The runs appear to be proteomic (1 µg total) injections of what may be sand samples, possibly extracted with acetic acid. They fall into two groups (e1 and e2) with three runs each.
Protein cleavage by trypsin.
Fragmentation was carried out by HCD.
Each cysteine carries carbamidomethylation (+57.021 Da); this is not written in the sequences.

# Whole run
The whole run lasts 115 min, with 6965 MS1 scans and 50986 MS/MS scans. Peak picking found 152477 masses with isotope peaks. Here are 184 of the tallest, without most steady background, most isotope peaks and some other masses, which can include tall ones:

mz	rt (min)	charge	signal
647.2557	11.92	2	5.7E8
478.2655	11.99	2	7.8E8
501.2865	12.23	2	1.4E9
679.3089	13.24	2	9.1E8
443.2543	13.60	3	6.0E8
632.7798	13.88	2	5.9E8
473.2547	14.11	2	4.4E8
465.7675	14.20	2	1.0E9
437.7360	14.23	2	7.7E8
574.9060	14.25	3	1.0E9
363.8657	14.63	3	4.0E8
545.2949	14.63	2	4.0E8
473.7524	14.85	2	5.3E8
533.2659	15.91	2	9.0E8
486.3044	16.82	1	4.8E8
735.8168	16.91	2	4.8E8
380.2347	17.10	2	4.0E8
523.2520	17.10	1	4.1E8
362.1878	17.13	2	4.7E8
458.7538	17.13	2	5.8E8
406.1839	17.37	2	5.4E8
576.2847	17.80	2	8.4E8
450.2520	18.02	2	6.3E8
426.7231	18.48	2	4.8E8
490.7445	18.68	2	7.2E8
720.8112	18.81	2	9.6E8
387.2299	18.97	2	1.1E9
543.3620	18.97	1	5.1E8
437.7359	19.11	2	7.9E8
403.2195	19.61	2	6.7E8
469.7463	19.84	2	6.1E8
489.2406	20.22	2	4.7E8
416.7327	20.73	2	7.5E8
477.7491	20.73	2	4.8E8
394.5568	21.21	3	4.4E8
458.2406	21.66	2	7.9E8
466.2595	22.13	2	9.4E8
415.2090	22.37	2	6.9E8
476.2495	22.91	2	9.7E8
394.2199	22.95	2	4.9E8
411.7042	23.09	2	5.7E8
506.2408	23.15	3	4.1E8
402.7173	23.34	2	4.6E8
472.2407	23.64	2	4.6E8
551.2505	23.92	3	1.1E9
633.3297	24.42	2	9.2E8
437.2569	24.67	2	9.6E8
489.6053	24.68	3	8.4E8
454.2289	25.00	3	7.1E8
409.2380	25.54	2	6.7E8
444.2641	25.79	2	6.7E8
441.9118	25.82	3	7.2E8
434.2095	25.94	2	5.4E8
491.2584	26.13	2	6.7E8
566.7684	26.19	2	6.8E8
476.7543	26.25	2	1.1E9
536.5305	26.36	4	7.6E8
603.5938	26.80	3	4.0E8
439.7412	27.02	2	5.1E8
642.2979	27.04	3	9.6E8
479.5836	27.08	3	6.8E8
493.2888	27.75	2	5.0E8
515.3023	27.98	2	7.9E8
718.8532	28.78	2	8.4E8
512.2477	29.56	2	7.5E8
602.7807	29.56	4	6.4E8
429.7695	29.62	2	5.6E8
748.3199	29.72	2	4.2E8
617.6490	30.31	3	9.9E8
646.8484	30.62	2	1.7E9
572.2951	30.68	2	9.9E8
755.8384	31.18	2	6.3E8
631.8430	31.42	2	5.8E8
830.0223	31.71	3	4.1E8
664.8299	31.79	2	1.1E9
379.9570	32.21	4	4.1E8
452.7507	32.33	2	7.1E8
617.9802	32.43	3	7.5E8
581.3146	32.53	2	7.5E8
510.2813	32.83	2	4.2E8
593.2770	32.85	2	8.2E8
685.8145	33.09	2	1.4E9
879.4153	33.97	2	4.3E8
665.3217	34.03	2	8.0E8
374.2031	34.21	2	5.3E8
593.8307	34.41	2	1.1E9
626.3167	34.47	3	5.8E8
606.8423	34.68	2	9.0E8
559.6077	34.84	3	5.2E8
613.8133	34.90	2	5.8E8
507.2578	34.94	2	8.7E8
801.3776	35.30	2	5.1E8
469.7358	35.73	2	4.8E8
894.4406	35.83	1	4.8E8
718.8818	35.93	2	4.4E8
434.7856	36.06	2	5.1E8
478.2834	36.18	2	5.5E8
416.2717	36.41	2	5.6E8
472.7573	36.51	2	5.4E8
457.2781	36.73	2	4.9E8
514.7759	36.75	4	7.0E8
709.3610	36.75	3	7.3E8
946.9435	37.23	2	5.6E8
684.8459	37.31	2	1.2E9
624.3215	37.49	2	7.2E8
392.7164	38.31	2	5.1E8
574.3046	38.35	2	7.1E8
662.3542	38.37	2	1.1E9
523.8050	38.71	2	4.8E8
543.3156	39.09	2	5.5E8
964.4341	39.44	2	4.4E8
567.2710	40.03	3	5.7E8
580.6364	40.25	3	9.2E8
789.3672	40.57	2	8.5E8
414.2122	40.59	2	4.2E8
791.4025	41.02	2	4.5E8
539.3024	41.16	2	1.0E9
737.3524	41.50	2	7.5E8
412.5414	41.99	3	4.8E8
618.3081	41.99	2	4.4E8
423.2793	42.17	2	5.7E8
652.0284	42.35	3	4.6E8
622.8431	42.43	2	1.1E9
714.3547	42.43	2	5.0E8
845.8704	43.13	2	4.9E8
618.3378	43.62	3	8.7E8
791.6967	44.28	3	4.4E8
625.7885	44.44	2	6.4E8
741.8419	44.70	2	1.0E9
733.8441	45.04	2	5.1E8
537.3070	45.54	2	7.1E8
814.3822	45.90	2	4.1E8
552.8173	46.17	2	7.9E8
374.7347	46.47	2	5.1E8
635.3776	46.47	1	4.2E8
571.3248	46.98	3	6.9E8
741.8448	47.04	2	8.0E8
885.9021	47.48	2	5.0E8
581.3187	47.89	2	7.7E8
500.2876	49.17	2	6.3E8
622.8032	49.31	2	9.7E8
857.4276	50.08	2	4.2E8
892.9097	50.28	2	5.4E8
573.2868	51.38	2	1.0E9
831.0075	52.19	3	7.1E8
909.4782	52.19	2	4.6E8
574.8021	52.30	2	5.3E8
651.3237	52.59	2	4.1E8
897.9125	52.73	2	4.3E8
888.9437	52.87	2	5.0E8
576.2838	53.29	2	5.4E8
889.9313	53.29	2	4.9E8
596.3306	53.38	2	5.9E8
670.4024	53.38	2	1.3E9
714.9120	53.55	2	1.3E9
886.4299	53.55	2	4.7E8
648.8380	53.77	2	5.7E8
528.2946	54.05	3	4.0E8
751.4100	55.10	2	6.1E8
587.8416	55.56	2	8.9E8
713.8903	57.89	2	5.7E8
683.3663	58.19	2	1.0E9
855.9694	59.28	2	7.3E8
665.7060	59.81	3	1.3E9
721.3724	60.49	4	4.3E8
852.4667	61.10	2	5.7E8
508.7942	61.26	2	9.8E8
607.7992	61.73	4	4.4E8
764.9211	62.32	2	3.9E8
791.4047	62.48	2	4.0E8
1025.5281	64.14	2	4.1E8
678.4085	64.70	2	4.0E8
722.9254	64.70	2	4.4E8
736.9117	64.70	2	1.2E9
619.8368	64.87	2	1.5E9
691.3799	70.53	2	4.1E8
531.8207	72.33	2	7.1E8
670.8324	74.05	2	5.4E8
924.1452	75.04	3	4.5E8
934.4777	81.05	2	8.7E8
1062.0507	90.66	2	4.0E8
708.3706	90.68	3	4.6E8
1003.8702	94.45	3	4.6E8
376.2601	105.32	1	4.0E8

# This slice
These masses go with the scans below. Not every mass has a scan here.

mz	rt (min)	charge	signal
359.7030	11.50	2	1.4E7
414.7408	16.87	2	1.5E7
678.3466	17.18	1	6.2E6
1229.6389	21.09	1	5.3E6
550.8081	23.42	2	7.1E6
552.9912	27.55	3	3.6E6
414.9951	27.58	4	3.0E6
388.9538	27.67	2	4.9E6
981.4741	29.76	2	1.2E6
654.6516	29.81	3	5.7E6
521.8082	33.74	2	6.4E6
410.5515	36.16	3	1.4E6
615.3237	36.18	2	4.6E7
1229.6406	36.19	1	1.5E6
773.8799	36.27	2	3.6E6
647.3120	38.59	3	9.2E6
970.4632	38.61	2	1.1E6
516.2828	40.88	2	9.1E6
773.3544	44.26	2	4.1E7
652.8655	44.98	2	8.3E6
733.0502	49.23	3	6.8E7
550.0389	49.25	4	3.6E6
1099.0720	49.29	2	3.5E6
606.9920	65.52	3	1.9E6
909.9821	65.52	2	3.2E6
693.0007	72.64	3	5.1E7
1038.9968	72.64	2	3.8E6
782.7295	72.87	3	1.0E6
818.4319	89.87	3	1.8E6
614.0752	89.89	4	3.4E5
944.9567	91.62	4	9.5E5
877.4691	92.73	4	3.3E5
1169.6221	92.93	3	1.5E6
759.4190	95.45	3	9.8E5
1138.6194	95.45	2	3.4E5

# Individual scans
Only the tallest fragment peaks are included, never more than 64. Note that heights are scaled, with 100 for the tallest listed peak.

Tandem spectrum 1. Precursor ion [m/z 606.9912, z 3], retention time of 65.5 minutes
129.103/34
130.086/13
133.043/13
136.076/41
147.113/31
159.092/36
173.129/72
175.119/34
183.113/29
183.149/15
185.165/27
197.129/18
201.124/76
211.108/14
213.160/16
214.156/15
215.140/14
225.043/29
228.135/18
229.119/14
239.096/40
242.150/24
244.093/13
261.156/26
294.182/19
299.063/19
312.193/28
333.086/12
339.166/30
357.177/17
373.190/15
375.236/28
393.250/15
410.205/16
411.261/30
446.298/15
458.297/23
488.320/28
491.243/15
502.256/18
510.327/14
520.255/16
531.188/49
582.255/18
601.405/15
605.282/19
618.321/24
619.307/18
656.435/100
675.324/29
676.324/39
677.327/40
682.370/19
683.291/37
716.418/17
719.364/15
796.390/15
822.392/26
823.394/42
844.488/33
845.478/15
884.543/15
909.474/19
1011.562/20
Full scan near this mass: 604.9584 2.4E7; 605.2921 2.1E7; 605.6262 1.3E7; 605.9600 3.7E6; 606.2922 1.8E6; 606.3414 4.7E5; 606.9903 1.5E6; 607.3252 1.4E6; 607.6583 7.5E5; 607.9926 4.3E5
Top hit: QIMFPTGCDIPLTVVK
Chance of being right: 99%
Ion assignments:
y1-H2O	129.103
y1-NH3	130.086
imm. C(cam)	133.043
y1	147.113
y3++	173.129
a2	214.156
y4-NH3++	215.140
b2	242.150
int(PLT-H2O)	294.182
int(PLT)	312.193
int(GCD)	333.086
b3	373.190
int(PLTV)	411.261
y4	446.298
int(PLTVV)	510.327
b4	520.255
int(PTGCD)	531.188
y6	656.435
y8	884.543

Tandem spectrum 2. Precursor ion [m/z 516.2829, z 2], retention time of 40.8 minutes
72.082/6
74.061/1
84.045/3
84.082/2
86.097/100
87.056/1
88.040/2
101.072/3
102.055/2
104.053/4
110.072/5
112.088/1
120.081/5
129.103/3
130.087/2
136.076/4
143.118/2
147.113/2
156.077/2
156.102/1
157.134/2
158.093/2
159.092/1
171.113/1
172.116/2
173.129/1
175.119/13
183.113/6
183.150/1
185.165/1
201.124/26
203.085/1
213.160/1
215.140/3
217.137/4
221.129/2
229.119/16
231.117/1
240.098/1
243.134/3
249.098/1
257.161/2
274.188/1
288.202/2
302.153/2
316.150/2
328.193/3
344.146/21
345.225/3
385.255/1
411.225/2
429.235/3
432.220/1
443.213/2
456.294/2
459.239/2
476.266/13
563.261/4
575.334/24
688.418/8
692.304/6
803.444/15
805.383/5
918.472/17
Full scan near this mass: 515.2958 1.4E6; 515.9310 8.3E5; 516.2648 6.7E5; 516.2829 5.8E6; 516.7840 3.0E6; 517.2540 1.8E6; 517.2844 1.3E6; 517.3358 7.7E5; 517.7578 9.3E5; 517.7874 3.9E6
Top hit: IDDIVMAVR
Chance of being right: 99%
Ion assignments:
imm. V	72.082
imm. L/I	86.097
imm. D	88.040
imm. M	104.053
imm. R-NH3	112.088
int(AV-CO)	143.118
y1-NH3	158.093
int(AV)	171.113
y1	175.119
int(IV-CO)	185.165
a2	201.124
int(MA)	203.085
int(IV)	213.160
b2	229.119
int(VM)	231.117
y2-NH3	257.161
y2	274.188
int(VMA)	302.153
a3	316.150
b3	344.146
y3	345.225
int(DDIV)	443.213
y4-NH3	459.239
y4	476.266
y5	575.334
y6	688.418
y7	803.444
y8	918.472

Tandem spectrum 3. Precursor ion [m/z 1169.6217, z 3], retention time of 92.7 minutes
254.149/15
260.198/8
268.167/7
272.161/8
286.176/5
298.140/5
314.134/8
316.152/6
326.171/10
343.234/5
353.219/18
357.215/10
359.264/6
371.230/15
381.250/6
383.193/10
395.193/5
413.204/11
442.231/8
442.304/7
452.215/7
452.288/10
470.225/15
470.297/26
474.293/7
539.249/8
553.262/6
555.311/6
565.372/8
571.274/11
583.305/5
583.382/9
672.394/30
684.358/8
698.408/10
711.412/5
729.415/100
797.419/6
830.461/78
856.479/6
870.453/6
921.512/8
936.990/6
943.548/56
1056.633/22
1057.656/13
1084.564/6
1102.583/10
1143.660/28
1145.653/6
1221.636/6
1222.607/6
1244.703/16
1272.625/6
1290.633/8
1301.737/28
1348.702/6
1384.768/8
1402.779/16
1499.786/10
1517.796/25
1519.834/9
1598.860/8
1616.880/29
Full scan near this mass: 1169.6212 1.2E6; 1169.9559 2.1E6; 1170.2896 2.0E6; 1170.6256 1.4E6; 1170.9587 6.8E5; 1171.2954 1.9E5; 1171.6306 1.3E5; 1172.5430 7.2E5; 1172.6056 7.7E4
Top hit: LASVVIDGTTYTSGPIDSIVDTGTSLLTGPTDVIK
Chance of being right: 99%
Ion assignments:
b3-H2O	254.149
y2	260.198
int(GPI)	268.167
b3	272.161
int(SVV)	286.176
int(IDS-H2O)	298.140
int(PTD)	314.134
int(IDS)	316.152
int(PID)	326.171
a4	343.234
b4-H2O	353.219
int(ASVV)	357.215
y3	359.264
b4	371.230
int(GPID)	383.193
int(PIDS)	413.204
a5	442.304
b5-H2O	452.288
b5	470.297
y4	474.293
b6-H2O	565.372
b6	583.382
y6	672.394
b7	698.408
y7-H2O	711.412
y7	729.415
y8	830.461
b9	856.479
y9	943.548
y10	1056.633
b11-H2O	1102.583
y11	1143.660
b12	1221.636
y12	1244.703
y13	1301.737
y14-H2O	1384.768
y14	1402.779
y15-H2O	1499.786
y15	1517.796
y16-H2O	1598.860
y16	1616.880

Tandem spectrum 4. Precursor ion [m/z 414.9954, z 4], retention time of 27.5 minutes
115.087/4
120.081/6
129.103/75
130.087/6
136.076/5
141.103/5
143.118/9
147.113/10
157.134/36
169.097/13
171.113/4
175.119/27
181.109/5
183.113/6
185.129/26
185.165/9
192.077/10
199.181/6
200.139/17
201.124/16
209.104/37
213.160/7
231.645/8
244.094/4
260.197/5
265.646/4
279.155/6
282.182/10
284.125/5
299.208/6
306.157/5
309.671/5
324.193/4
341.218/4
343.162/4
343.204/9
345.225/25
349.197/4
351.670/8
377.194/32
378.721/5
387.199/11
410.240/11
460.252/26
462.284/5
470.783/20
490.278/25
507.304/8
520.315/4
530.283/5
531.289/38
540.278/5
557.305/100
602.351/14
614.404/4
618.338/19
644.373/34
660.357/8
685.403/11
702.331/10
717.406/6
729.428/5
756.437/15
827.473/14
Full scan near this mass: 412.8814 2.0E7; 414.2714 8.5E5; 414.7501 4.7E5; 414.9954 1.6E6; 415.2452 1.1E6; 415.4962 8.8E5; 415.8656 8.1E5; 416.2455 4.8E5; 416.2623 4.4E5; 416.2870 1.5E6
Top hit: AHPAIQVLAAKPDAVR
Chance of being right: 99%
Ion assignments:
int(PA-CO)	141.103
int(AV-CO)	143.118
int(AI-CO)	157.134
int(PA)	169.097
int(AV)	171.113
y1	175.119
a2	181.109
int(AI)	185.129
int(VL-CO)	185.165
int(AK)	200.139
b2	209.104
int(VL)	213.160
y5++	279.155
int(PAI)	282.182
int(PDA)	284.125
b3	306.157
b6++	309.671
int(IQV)	341.218
y6++	343.204
y3	345.225
a4	349.197
b4	377.194
y7++	378.721
int(PAIQ)	410.240
y4	460.252
a5	462.284
y9++	470.783
b5	490.278
y10++	520.315
y5-NH3	540.278
y5	557.305
b6	618.338
y6	685.403
b7	717.406
y7	756.437
y8	827.473

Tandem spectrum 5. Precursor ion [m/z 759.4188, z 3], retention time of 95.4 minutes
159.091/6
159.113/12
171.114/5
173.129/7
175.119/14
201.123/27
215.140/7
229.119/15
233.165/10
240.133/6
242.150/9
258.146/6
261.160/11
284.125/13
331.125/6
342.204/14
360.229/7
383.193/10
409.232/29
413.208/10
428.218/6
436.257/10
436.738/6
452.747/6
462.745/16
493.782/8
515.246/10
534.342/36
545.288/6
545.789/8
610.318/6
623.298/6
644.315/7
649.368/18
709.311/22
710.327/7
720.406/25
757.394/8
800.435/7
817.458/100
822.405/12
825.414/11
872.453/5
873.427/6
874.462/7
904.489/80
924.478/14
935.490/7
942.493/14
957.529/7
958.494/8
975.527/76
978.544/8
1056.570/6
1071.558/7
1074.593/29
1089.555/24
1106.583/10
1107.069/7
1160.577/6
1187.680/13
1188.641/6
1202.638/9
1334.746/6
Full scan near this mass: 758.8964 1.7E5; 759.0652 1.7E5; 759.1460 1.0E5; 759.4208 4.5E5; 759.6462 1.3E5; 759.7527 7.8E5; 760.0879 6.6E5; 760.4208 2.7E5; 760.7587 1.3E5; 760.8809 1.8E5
Top hit: LSGADALQSVFLVASPADVFLR
Chance of being right: 99%
Ion assignments:
int(VA)	171.114
a2	173.129
y1	175.119
b2	201.123
int(FL-CO)	233.165
b3-H2O	240.133
int(LQ)	242.150
b3	258.146
int(FL)	261.160
int(PAD)	284.125
int(SGAD)	331.125
int(VFL)	360.229
int(PADV)	383.193
y7++	409.232
y8++	452.747
b6	515.246
y4	534.342
b7-H2O	610.318
y5	649.368
y6	720.406
y7-NH3	800.435
y7	817.458
b9-H2O	825.414
y8	904.489
b10-H2O	924.478
b10	942.493
y9-NH3	958.494
y9	975.527
y10	1074.593
b11	1089.555
y11	1187.680
b12	1202.638
y12	1334.746

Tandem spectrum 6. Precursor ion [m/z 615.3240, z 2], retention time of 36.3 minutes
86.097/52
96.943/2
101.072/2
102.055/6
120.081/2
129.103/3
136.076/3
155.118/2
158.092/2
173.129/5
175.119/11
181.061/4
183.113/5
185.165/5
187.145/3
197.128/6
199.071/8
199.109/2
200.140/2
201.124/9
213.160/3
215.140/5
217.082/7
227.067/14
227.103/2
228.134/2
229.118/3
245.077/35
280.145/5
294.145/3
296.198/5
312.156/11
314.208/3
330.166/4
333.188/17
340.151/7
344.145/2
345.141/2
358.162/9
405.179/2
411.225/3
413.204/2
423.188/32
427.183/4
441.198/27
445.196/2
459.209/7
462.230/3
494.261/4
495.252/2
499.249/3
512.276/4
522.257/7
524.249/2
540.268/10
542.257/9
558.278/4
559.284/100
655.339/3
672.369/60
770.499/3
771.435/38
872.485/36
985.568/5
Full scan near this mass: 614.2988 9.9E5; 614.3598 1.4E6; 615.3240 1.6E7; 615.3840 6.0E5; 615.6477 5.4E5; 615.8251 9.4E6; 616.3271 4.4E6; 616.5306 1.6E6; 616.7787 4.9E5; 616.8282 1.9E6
Top hit: EDLTVIPEGTR
Chance of being right: 99%
Ion assignments:
imm. L/I	86.097
a1	102.055
y1-NH3	158.092
int(TV-CO)	173.129
y1	175.119
int(TV-H2O)	183.113
int(VI-CO)	185.165
int(LT-CO)	187.145
int(LT-H2O)	197.128
int(PE-CO)	199.109
int(TV)	201.124
int(VI)	213.160
int(LT)	215.140
a2	217.082
b2-H2O	227.067
int(PE)	227.103
int(DL)	229.118
b2	245.077
y5++	280.145
int(LTV-H2O)	296.198
int(LTV)	314.208
a3	330.166
y3	333.188
b3-H2O	340.151
b3	358.162
b4-H2O	441.198
b4	459.209
y4	462.230
b5-H2O	540.268
y5-NH3	542.257
b5	558.278
y5	559.284
y6-NH3	655.339
y6	672.369
y7	771.435
y8	872.485
y9	985.568

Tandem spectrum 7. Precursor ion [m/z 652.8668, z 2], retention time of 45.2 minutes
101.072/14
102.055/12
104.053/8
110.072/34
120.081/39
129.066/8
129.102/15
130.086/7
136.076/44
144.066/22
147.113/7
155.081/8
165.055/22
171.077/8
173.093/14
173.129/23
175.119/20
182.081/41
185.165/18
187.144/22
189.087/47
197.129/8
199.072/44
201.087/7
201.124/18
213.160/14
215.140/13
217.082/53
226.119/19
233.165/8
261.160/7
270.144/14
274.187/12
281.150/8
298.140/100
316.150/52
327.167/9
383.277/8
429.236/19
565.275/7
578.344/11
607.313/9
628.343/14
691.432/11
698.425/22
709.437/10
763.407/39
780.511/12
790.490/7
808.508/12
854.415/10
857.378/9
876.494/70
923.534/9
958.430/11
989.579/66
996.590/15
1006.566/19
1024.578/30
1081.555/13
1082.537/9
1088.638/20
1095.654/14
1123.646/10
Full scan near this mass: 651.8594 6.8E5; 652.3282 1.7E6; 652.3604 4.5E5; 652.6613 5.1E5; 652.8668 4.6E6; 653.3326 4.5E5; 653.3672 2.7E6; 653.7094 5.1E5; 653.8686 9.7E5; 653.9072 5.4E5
Top hit: DTVLIRPQTVY
Chance of being right: 99%
Ion assignments:
imm. Q	101.072
imm. Y	136.076
int(TV-CO)	173.129
y1	182.081
int(VL-CO)	185.165
a2	189.087
b2-H2O	199.072
int(TV)	201.124
int(VL)	213.160
b2	217.082
int(PQ)	226.119
y2	281.150
b3-H2O	298.140
b3	316.150
int(PQT)	327.167
int(LIR)	383.277
b4	429.236
y5	607.313
b6	698.425
y6	763.407
y7	876.494
b8	923.534
y8	989.579
a9	996.590
b9-H2O	1006.566
b9	1024.578
y9	1088.638
a10	1095.654
b10	1123.646

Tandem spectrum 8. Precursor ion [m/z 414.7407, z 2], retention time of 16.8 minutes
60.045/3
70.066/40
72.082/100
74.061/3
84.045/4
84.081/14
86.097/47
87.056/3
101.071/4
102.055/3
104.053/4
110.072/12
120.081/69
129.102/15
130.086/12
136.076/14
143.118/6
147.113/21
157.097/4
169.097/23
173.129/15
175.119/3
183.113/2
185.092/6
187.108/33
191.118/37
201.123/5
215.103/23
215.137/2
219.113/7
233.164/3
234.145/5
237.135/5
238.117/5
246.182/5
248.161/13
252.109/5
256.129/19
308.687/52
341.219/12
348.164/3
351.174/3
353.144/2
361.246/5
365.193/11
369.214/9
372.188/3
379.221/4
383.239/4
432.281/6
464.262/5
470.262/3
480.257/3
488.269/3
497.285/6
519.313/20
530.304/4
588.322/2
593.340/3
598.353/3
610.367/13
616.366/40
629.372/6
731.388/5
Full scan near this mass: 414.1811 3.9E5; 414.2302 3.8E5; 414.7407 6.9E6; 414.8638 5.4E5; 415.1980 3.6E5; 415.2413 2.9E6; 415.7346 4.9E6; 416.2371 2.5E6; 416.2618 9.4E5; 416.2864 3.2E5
Top hit: AFLNHVK
Chance of being right: 95%
Ion assignments:
imm. V	72.082
imm. K-NH3	84.081
imm. L/I	86.097
imm. N	87.056
imm. H	110.072
imm. F	120.081
y1-H2O	129.102
y1-NH3	130.086
y1	147.113
a2	191.118
b2	219.113
int(HV)	237.135
y2	246.182
int(NH)	252.109
int(LNH)	365.193
y6++	379.221
y3	383.239
int(LNHV)	464.262
y4-NH3	480.257
y4	497.285
y5-NH3	593.340
y5	610.367

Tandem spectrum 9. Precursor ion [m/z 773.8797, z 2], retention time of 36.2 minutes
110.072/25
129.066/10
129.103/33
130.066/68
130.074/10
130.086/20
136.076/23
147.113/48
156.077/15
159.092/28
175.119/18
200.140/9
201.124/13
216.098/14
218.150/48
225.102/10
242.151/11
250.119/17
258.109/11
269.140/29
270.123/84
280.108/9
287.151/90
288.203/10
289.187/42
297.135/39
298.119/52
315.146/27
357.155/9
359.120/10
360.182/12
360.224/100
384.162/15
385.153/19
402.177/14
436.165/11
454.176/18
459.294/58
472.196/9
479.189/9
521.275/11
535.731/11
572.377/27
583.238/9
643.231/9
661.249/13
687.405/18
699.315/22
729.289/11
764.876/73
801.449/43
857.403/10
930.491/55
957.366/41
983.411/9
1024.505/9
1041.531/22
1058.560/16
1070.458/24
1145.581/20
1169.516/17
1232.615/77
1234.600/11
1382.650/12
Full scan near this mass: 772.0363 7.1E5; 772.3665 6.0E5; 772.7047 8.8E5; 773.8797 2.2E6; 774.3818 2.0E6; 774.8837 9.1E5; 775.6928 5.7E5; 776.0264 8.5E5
Top hit: QWSSQENDIVAAAK
Chance of being right: 99%
Ion assignments:
y1-H2O	129.103
y1-NH3	130.086
y1	147.113
imm. W	159.092
y2-H2O	200.140
y2-NH3	201.124
int(SQ)	216.098
y2	218.150
int(VAA)	242.151
int(QE)	258.109
a2	287.151
y3	289.187
b2-H2O	297.135
b2-NH3	298.119
b2	315.146
int(END)	359.120
y4	360.224
b3-NH3	385.153
b3	402.177
y5	459.294
y6	572.377
y7	687.405
b6-NH3	729.289
precursor-H2O++	764.876
y8	801.449
y9	930.491
b8-H2O	957.366
y10-NH3	1041.531
b9-H2O	1070.458
y11	1145.581
b10-H2O	1169.516
y12	1232.615

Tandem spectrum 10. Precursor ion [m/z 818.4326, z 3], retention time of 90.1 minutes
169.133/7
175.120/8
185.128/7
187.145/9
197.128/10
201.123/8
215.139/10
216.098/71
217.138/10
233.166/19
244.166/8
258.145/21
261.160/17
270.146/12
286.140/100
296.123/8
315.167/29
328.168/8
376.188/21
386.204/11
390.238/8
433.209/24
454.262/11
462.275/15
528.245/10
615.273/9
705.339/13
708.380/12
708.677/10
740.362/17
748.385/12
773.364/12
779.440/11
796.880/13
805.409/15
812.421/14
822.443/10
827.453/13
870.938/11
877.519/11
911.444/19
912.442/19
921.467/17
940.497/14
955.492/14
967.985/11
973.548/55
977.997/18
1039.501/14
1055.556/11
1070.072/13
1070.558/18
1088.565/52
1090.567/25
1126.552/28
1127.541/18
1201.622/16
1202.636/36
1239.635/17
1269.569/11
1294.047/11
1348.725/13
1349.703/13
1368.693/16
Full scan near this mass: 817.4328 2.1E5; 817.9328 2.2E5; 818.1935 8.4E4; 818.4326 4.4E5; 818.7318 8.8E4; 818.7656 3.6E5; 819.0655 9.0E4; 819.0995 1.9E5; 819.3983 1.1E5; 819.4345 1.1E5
Top hit: TNVALLTMLQEIGNHLAEDGSVK
Chance of being right: 99%
Ion assignments:
b2	216.098
b3	315.167
b4	386.204
y4	390.238
y7	705.339
y14-NH3++	740.362
y15++	805.409
precursor-H2O+++	812.421
y16++	870.938
y17-H2O++	912.442
y17++	921.467
y9	955.492
y18++	977.997
y20++	1070.072
y11	1126.552
y12	1239.635
y13	1368.693

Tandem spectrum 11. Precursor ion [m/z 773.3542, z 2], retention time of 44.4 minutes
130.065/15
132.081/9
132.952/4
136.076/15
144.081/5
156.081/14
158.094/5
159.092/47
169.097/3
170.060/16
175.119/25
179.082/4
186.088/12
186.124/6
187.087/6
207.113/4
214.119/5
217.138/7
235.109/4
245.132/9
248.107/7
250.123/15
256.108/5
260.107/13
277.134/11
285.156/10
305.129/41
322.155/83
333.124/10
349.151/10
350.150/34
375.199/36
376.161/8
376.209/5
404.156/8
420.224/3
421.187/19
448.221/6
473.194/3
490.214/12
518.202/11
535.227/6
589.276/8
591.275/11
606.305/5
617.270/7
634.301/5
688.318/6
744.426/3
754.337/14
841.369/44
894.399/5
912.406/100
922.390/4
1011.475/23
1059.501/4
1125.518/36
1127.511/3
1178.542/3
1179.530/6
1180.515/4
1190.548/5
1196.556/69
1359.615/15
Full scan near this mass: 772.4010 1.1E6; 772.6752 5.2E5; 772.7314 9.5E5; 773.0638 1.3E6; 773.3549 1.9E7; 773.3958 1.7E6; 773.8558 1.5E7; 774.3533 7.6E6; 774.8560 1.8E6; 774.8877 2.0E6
Top hit: WYANVASYTDAER
Chance of being right: 99%
Ion assignments:
imm. Y	136.076
y1-NH3	158.094
imm. W	159.092
y1	175.119
int(AN)	186.088
int(NV-CO)	186.124
int(YA-CO)	207.113
int(NV)	214.119
int(YA)	235.109
int(ANV)	285.156
a2	322.155
int(YAN)	349.151
b2	350.150
y3	375.199
b3	421.187
int(YANV)	448.221
y4-NH3	473.194
b4-NH3	518.202
b4	535.227
y5	591.275
a5	606.305
b5-NH3	617.270
b5	634.301
y6	754.337
y7	841.369
y8-H2O	894.399
y8	912.406
y9	1011.475
y10	1125.518
y11-H2O	1178.542
y11-NH3	1179.530
y11	1196.556
y12	1359.615

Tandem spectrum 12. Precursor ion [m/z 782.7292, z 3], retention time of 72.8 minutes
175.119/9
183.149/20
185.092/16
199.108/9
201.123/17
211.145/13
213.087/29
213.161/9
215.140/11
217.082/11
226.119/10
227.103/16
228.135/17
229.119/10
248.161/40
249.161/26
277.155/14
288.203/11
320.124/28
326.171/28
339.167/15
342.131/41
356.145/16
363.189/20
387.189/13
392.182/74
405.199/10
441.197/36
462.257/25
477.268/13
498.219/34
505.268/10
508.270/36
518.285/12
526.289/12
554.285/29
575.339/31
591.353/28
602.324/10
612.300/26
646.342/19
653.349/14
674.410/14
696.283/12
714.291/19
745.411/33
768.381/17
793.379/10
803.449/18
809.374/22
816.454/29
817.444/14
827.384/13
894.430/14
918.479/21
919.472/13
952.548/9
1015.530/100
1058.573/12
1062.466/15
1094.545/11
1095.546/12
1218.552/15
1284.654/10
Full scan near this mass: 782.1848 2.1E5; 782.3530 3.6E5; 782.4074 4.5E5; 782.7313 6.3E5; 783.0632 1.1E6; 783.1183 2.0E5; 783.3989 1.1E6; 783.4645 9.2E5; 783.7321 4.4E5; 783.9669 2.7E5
Top hit: LYDLPIDGDSELPDEVLVDTK
Chance of being right: 99%
Ion assignments:
y2	248.161
a2	249.161
b2	277.155
int(DLP)	326.171
int(PDE)	342.131
y3	363.189
b3	392.182
int(PDEV)	441.197
y4	462.257
a4	477.268
int(PIDGD)	498.219
b4	505.268
y9++	508.270
int(PDEVL)	554.285
y5	575.339
b5	602.324
int(PDEVLV)	653.349
y6	674.410
y7	803.449
y8	918.479
y9	1015.530
b11	1218.552

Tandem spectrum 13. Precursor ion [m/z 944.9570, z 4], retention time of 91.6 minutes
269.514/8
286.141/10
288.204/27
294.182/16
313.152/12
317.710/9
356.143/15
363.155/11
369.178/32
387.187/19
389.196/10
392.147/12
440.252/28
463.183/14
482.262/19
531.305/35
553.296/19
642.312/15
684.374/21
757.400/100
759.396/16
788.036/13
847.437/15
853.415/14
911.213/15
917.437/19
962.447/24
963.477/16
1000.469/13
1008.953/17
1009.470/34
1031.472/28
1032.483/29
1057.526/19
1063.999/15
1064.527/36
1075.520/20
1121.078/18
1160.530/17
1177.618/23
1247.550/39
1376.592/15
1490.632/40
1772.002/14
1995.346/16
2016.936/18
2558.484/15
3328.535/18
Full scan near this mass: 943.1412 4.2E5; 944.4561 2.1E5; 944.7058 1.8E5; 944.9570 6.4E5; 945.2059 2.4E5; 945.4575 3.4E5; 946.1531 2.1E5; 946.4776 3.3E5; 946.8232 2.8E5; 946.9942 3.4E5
Top hit: DLGTIAFEDIPFPTLQPSQTIDQSENCPEGWIR selected as M+2
Chance of being right: 85%
Ion assignments:
b3	286.141
y2	288.204
int(QPS)	313.152
b4-H2O	369.178
b4	387.187
int(FED)	392.147
int(PTLQ)	440.252
int(AFED)	463.183
b5-H2O	482.262
y4	531.305
b6-H2O	553.296
int(PSQTID)	642.312
int(PFPTLQ)	684.374
y6	757.400
y7	917.437
b9	962.447
y17++	1008.953
y8	1031.472
y8 isotope	1032.483
b10-H2O	1057.526
y18-H2O++	1063.999
b10	1075.520
y9	1160.530
y10	1247.550
y12	1490.632
y17	2016.936

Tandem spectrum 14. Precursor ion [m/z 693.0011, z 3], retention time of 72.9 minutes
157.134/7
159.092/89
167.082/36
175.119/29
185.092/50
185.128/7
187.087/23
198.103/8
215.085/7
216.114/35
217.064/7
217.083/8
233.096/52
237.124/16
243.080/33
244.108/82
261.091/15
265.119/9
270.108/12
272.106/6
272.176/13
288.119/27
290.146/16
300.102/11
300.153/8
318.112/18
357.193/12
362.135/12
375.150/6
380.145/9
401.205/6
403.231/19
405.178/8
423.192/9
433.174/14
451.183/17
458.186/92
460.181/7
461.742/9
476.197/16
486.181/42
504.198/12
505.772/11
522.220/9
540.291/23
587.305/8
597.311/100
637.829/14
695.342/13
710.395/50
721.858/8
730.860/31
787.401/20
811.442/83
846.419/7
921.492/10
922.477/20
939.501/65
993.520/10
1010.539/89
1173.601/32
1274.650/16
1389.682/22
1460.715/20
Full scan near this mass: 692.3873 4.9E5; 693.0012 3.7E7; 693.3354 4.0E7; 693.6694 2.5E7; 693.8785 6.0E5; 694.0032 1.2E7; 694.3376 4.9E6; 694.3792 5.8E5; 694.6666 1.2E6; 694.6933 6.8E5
Top hit: EMGWIADTYAQTIGHLDR
Chance of being right: 99%
Ion assignments:
int(IA-CO)	157.134
imm. W	159.092
y1	175.119
int(IA)	185.128
int(GW-CO)	216.114
int(DT)	217.083
a2	233.096
int(TY-CO)	237.124
b2-H2O	243.080
int(GW)	244.108
b2	261.091
int(TY)	265.119
int(ADT-H2O)	270.108
int(ADT)	288.119
y2	290.146
b3-H2O	300.102
b3	318.112
int(GWI)	357.193
int(DTY-H2O)	362.135
int(MGW)	375.150
int(DTY)	380.145
int(IADT)	401.205
y3	403.231
int(ADTY)	451.183
y8-NH3++	461.742
b4-H2O	486.181
y9++	505.772
y4	540.291
y10++	587.305
y5	597.311
y11++	637.829
y12++	695.342
y6	710.395
y13-H2O++	721.858
y13++	730.860
y14++	787.401
y7	811.442
y8-H2O	921.492
y8-NH3	922.477
y8	939.501
y9-NH3	993.520
y9	1010.539
y10	1173.601
y11	1274.650
y12	1389.682
y13	1460.715

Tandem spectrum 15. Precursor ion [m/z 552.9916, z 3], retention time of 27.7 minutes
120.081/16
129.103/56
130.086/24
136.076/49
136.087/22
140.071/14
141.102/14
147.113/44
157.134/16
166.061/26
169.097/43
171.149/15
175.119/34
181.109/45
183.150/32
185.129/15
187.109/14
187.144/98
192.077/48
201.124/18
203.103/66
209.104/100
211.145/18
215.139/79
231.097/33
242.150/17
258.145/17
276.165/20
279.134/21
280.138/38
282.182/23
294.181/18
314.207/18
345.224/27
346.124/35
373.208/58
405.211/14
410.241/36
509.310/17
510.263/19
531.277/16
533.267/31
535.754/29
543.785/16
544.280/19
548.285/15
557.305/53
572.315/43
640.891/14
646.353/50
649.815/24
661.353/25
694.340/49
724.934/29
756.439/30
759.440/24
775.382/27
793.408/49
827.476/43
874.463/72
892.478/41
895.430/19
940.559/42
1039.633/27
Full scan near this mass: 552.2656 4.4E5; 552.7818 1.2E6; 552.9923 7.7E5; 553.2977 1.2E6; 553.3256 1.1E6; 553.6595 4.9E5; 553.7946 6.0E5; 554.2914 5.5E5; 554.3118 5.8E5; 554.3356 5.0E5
The same neutral mass as scan 4, in a different charge state and at about the same time. Recurring here: scan 4's b2, y1, y3, y5, y7 and y8.
Top hit: AHPAIQVLAAKPDAVR
Chance of being right: 99%
Ion assignments:
y1	175.119
a2	181.109
b2	209.104
int(PAI)	282.182
y3	345.224
int(PAIQ)	410.241
int(PAIQV)	509.310
y5	557.305
y12++	640.891
y14++	724.934
y7	756.439
y8	827.476
y9	940.559
y10	1039.633

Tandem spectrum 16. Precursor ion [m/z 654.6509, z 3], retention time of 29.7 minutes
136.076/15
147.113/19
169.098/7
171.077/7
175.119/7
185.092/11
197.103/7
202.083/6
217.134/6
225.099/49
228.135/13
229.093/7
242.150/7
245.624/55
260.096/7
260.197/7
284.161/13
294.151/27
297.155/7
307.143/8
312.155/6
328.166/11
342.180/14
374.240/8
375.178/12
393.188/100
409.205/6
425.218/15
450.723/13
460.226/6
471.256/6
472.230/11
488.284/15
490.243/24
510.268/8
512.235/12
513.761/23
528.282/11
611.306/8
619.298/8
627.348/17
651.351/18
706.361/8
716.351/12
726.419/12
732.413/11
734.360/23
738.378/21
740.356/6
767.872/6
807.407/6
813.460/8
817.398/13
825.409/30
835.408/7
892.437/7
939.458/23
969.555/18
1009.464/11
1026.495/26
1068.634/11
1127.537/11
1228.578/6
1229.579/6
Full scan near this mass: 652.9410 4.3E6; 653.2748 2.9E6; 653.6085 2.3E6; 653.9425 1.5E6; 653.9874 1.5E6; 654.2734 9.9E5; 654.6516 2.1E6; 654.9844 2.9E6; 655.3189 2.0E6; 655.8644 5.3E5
Top hit: HSPAPPFTTSNSSYNNIK
Chance of being right: 99%
Ion assignments:
imm. Y	136.076
y1	147.113
int(PA)	169.098
int(SP)	185.092
a2	197.103
int(SN)	202.083
b2	225.099
int(NI)	228.135
int(NN)	229.093
b5++	245.624
y2	260.197
b6++	294.151
int(PPF)	342.180
y3	374.240
b4-H2O	375.178
b4	393.188
b8-H2O++	409.205
y4-NH3	471.256
b5-H2O	472.230
y4	488.284
b5	490.243
int(PAPPF)	510.268
y5	651.351
b7-H2O	716.351
b7	734.360
y6	738.378
y7-H2O	807.407
b8-H2O	817.398
y7	825.409
b8	835.408
y8	939.458
y9-NH3	1009.464
y9	1026.495
y10	1127.537
y11	1228.578
y11 isotope	1229.579

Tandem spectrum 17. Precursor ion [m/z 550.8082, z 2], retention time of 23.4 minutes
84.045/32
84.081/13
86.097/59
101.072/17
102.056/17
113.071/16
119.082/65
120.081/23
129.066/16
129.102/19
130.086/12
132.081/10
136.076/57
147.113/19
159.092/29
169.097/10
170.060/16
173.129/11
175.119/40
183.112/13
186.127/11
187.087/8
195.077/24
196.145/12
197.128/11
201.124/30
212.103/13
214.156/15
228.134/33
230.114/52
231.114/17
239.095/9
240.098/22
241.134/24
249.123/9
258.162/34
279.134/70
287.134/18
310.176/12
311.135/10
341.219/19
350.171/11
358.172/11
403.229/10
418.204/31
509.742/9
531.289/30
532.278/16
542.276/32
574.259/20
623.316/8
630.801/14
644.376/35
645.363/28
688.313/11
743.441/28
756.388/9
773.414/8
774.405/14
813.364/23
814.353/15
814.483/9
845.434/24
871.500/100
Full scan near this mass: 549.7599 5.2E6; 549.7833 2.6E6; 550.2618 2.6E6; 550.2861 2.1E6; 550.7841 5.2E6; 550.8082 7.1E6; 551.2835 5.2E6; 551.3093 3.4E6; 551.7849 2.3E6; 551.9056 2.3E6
Top hit: TQGAVLIGGER
Chance of being right: 99%
Ion assignments:
imm. E-H2O	84.045
imm. L/I	86.097
imm. Q	101.072
imm. E	102.056
y1	175.119
b2-H2O	212.103
int(GAV)	228.134
b2	230.114
b3	287.134
int(GAVL)	341.219
b4	358.172
y4	418.204
y5	531.289
y6	644.376
y7	743.441
y8	814.483
y9	871.500

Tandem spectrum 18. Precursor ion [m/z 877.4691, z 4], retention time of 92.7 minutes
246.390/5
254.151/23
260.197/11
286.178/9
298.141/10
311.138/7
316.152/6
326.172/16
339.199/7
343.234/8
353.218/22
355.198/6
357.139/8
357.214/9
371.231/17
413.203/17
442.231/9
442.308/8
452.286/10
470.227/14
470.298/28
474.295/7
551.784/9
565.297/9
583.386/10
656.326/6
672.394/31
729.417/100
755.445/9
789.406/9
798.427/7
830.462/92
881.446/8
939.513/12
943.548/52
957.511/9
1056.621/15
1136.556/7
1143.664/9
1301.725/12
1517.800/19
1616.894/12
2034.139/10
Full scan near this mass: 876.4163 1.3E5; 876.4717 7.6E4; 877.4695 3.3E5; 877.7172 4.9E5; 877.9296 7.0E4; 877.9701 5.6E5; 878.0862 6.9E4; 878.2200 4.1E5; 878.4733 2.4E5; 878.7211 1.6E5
The same neutral mass as scan 3, at another charge and at about the same time. Recurring here: that scan's y7, y8, y9, y10, y11, y13, y15 and y16.
Top hit: LASVVIDGTTYTSGPIDSIVDTGTSLLTGPTDVIK
Chance of being right: 90%
Ion assignments:
b3-H2O	254.151
y2	260.197
int(SVV)	286.178
int(IDS-H2O)	298.141
int(IDS)	316.152
int(PID)	326.172
a4	343.234
b4-H2O	353.218
int(SGPI)	355.198
int(ASVV)	357.214
b4	371.231
int(PIDS)	413.203
b5-H2O	452.286
b5	470.298
y4	474.295
b6	583.386
y6	672.394
y7	729.417
y8	830.462
b10-H2O	939.513
y9	943.548
b10	957.511
y10	1056.621
y11	1143.664
y13	1301.725
y15	1517.800
y16	1616.894

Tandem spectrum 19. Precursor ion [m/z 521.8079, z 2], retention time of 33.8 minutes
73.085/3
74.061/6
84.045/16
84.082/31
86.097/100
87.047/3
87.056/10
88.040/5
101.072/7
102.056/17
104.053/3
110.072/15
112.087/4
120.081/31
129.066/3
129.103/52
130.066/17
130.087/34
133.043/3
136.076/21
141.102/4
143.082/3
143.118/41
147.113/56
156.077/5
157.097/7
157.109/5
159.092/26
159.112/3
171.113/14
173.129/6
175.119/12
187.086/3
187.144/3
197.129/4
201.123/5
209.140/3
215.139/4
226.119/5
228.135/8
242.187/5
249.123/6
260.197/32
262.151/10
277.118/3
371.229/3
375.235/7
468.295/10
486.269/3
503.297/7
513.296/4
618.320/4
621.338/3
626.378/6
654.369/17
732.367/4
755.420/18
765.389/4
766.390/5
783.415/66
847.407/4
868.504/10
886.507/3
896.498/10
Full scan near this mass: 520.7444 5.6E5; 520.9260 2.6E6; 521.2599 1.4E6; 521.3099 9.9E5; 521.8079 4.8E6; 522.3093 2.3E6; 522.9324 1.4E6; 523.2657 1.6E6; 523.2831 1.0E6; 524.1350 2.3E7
Top hit: RPTLWEIK
Chance of being right: 99%
Ion assignments:
imm. T	74.061
imm. E-H2O	84.045
imm. K-NH3	84.082
imm. L/I	86.097
imm. E	102.056
imm. R-NH3	112.087
y1-H2O	129.103
y1-NH3	130.087
y1	147.113
imm. W	159.092
int(TL-CO)	187.144
int(TL-H2O)	197.129
int(TL)	215.139
y2-H2O	242.187
y2	260.197
y3-H2O	371.229
b4	468.295
precursor-NH3++	513.296
a5	626.378
b5	654.369
a6	755.420
b6-NH3	766.390
b6	783.415
y7-H2O	868.504
y7	886.507
b7	896.498

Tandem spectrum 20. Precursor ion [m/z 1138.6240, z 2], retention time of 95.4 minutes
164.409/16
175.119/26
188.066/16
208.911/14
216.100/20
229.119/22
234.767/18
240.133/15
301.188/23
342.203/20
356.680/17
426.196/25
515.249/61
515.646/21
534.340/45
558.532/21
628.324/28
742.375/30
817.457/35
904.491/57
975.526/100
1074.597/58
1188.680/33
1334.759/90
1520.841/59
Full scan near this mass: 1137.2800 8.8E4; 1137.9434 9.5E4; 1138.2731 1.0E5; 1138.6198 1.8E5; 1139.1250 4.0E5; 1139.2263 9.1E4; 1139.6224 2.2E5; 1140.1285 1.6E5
The same neutral mass as scan 5, at another charge and at about the same time. Recurring here: scan 5's b6, y1, y4, y7, y8, y9, y10 and y12.
Top hit: LSGADALQSVFLVASPADVFLR
Chance of being right: 90%
Ion assignments:
y1	175.119
int(QS)	216.100
b3-H2O	240.133
b5-H2O	426.196
b6	515.249
y4	534.340
b7	628.324
y7	817.457
y8	904.491
y9	975.526
y10	1074.597
y12	1334.759
y14	1520.841

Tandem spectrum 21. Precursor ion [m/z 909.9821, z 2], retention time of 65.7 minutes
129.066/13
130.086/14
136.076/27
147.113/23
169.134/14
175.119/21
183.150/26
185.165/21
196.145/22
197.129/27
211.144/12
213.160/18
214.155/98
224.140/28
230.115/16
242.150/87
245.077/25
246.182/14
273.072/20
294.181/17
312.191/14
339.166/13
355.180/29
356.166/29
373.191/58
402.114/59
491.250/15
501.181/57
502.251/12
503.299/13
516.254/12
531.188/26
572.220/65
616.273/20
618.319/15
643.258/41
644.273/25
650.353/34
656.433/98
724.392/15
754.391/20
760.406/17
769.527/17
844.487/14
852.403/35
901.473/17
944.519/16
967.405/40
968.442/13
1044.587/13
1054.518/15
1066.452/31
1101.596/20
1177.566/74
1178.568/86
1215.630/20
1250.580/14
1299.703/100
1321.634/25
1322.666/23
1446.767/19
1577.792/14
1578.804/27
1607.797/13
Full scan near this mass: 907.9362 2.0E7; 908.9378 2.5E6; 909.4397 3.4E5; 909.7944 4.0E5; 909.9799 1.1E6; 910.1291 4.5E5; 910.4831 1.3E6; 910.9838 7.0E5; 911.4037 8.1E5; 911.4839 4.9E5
Same neutral mass as scan 1, in a different charge state and at about the same time. Recurring here: that scan's b2, b3, y1 and y6.
Top hit: QIMFPTGCDIPLTVVK
Chance of being right: 99%
Ion assignments:
y1-NH3	130.086
y1	147.113
a2	214.155
b2-H2O	224.140
b2	242.150
y2	246.182
int(PLT-H2O)	294.181
int(PLT)	312.191
b3-H2O	355.180
b3-NH3	356.166
b3	373.191
b4-H2O	502.251
int(PTGCD)	531.188
int(PTGCDI)	644.273
y12++	650.353
y6	656.433
y7	769.527
precursor-NH3++	901.473
y9	1044.587
y10	1101.596
y12	1299.703
y13	1446.767
y14	1577.792

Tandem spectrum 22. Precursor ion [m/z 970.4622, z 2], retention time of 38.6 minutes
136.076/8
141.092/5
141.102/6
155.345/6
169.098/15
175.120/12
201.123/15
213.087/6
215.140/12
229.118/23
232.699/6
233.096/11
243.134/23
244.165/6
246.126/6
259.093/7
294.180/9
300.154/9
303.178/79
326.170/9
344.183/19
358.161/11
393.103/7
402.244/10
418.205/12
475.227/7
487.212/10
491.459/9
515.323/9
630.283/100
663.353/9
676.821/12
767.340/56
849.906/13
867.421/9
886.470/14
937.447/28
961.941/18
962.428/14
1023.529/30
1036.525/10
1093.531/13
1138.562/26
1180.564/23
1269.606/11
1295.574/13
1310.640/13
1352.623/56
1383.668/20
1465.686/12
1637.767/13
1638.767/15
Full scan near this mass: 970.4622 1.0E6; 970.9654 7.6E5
Top hit: IETMLGDSGVAVHPDDQR
Chance of being right: 99%
Ion assignments:
y1	175.120
int(PD)	213.087
a2	215.140
int(TM)	233.096
b2	243.134
y2	303.178
b3-H2O	326.170
b3	344.183
y3	418.205
b4	475.227
y5	630.283
y13++	676.821
y6	767.340
y8	937.447
precursor-NH3++	961.941
y9	1036.525
y10	1093.531
y11	1180.564
y12	1295.574
b13	1310.640
y13	1352.623
y14	1465.686
b16	1637.767
b16 isotope	1638.767

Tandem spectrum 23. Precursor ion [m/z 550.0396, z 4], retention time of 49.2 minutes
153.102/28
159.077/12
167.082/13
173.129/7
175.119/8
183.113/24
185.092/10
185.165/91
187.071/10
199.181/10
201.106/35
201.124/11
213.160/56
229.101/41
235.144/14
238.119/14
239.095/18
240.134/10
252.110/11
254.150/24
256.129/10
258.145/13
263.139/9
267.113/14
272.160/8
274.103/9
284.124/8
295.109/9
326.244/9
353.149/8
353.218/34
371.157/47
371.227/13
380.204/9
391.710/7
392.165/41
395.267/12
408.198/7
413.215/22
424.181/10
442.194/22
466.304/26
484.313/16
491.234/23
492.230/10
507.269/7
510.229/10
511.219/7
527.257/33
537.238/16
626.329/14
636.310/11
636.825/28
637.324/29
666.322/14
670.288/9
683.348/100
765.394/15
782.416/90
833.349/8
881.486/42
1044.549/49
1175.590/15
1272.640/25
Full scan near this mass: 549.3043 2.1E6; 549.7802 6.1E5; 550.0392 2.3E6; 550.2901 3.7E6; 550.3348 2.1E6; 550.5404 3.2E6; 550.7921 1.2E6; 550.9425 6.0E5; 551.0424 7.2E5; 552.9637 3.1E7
Top hit: VIISAPSADAPMYVVGVNHEK
Chance of being right: 98%
Ion assignments:
int(SA)	159.077
int(PS-H2O)	167.082
int(IS-CO)	173.129
int(IS-H2O)	183.113
int(PS)	185.092
a2	185.165
int(AD)	187.071
int(PM-CO)	201.106
int(IS)	201.124
b2	213.160
int(PM)	229.101
int(YV-CO)	235.144
int(SAP-H2O)	238.119
int(NH)	252.110
int(ISA-H2O)	254.150
int(SAP)	256.129
y2-H2O	258.145
int(YV)	263.139
int(ISA)	272.160
int(SAD)	274.103
int(DAP)	284.124
int(MY)	295.109
b3	326.244
int(PSAD)	371.157
y7++	391.710
int(PMY)	392.165
b4-H2O	395.267
int(GVNH)	408.198
y3	413.215
int(PSADA)	442.194
b5-H2O	466.304
b5	484.313
int(PMYV)	491.234
y4-NH3	510.229
y4	527.257
y5	626.329
y11++	636.825
y11++ isotope	637.324
y6-NH3	666.322
y6	683.348
y7-NH3	765.394
y7	782.416
y8	881.486
y9	1044.549
y10	1175.590
y11	1272.640

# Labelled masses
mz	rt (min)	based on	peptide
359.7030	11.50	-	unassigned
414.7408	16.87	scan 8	AFLNHVK
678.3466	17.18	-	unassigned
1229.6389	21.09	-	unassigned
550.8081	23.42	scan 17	TQGAVLIGGER
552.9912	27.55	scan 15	AHPAIQVLAAKPDAVR
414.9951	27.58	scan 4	AHPAIQVLAAKPDAVR
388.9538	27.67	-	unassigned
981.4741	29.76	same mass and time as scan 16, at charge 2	HSPAPPFTTSNSSYNNIK
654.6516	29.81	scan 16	HSPAPPFTTSNSSYNNIK
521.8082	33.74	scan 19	RPTLWEIK
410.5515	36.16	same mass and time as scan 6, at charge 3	EDLTVIPEGTR
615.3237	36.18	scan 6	EDLTVIPEGTR
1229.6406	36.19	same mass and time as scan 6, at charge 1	EDLTVIPEGTR
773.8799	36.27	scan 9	QWSSQENDIVAAAK
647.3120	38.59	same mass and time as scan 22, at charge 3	IETMLGDSGVAVHPDDQR
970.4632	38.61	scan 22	IETMLGDSGVAVHPDDQR
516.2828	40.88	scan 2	IDDIVMAVR
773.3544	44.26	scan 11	WYANVASYTDAER
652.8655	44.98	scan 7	DTVLIRPQTVY
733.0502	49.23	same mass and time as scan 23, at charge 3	VIISAPSADAPMYVVGVNHEK
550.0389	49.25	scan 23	VIISAPSADAPMYVVGVNHEK
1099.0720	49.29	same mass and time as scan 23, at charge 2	VIISAPSADAPMYVVGVNHEK
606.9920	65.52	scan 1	QIMFPTGCDIPLTVVK
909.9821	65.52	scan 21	QIMFPTGCDIPLTVVK
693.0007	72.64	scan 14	EMGWIADTYAQTIGHLDR
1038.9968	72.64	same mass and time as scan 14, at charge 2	EMGWIADTYAQTIGHLDR
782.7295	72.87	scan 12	LYDLPIDGDSELPDEVLVDTK
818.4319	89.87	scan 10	TNVALLTMLQEIGNHLAEDGSVK
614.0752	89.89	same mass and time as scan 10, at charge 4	TNVALLTMLQEIGNHLAEDGSVK
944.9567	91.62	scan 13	DLGTIAFEDIPFPTLQPSQTIDQSENCPEGWIR selected as M+2
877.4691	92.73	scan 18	LASVVIDGTTYTSGPIDSIVDTGTSLLTGPTDVIK
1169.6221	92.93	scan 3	LASVVIDGTTYTSGPIDSIVDTGTSLLTGPTDVIK
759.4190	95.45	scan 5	LSGADALQSVFLVASPADVFLR
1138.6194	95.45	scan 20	LSGADALQSVFLVASPADVFLR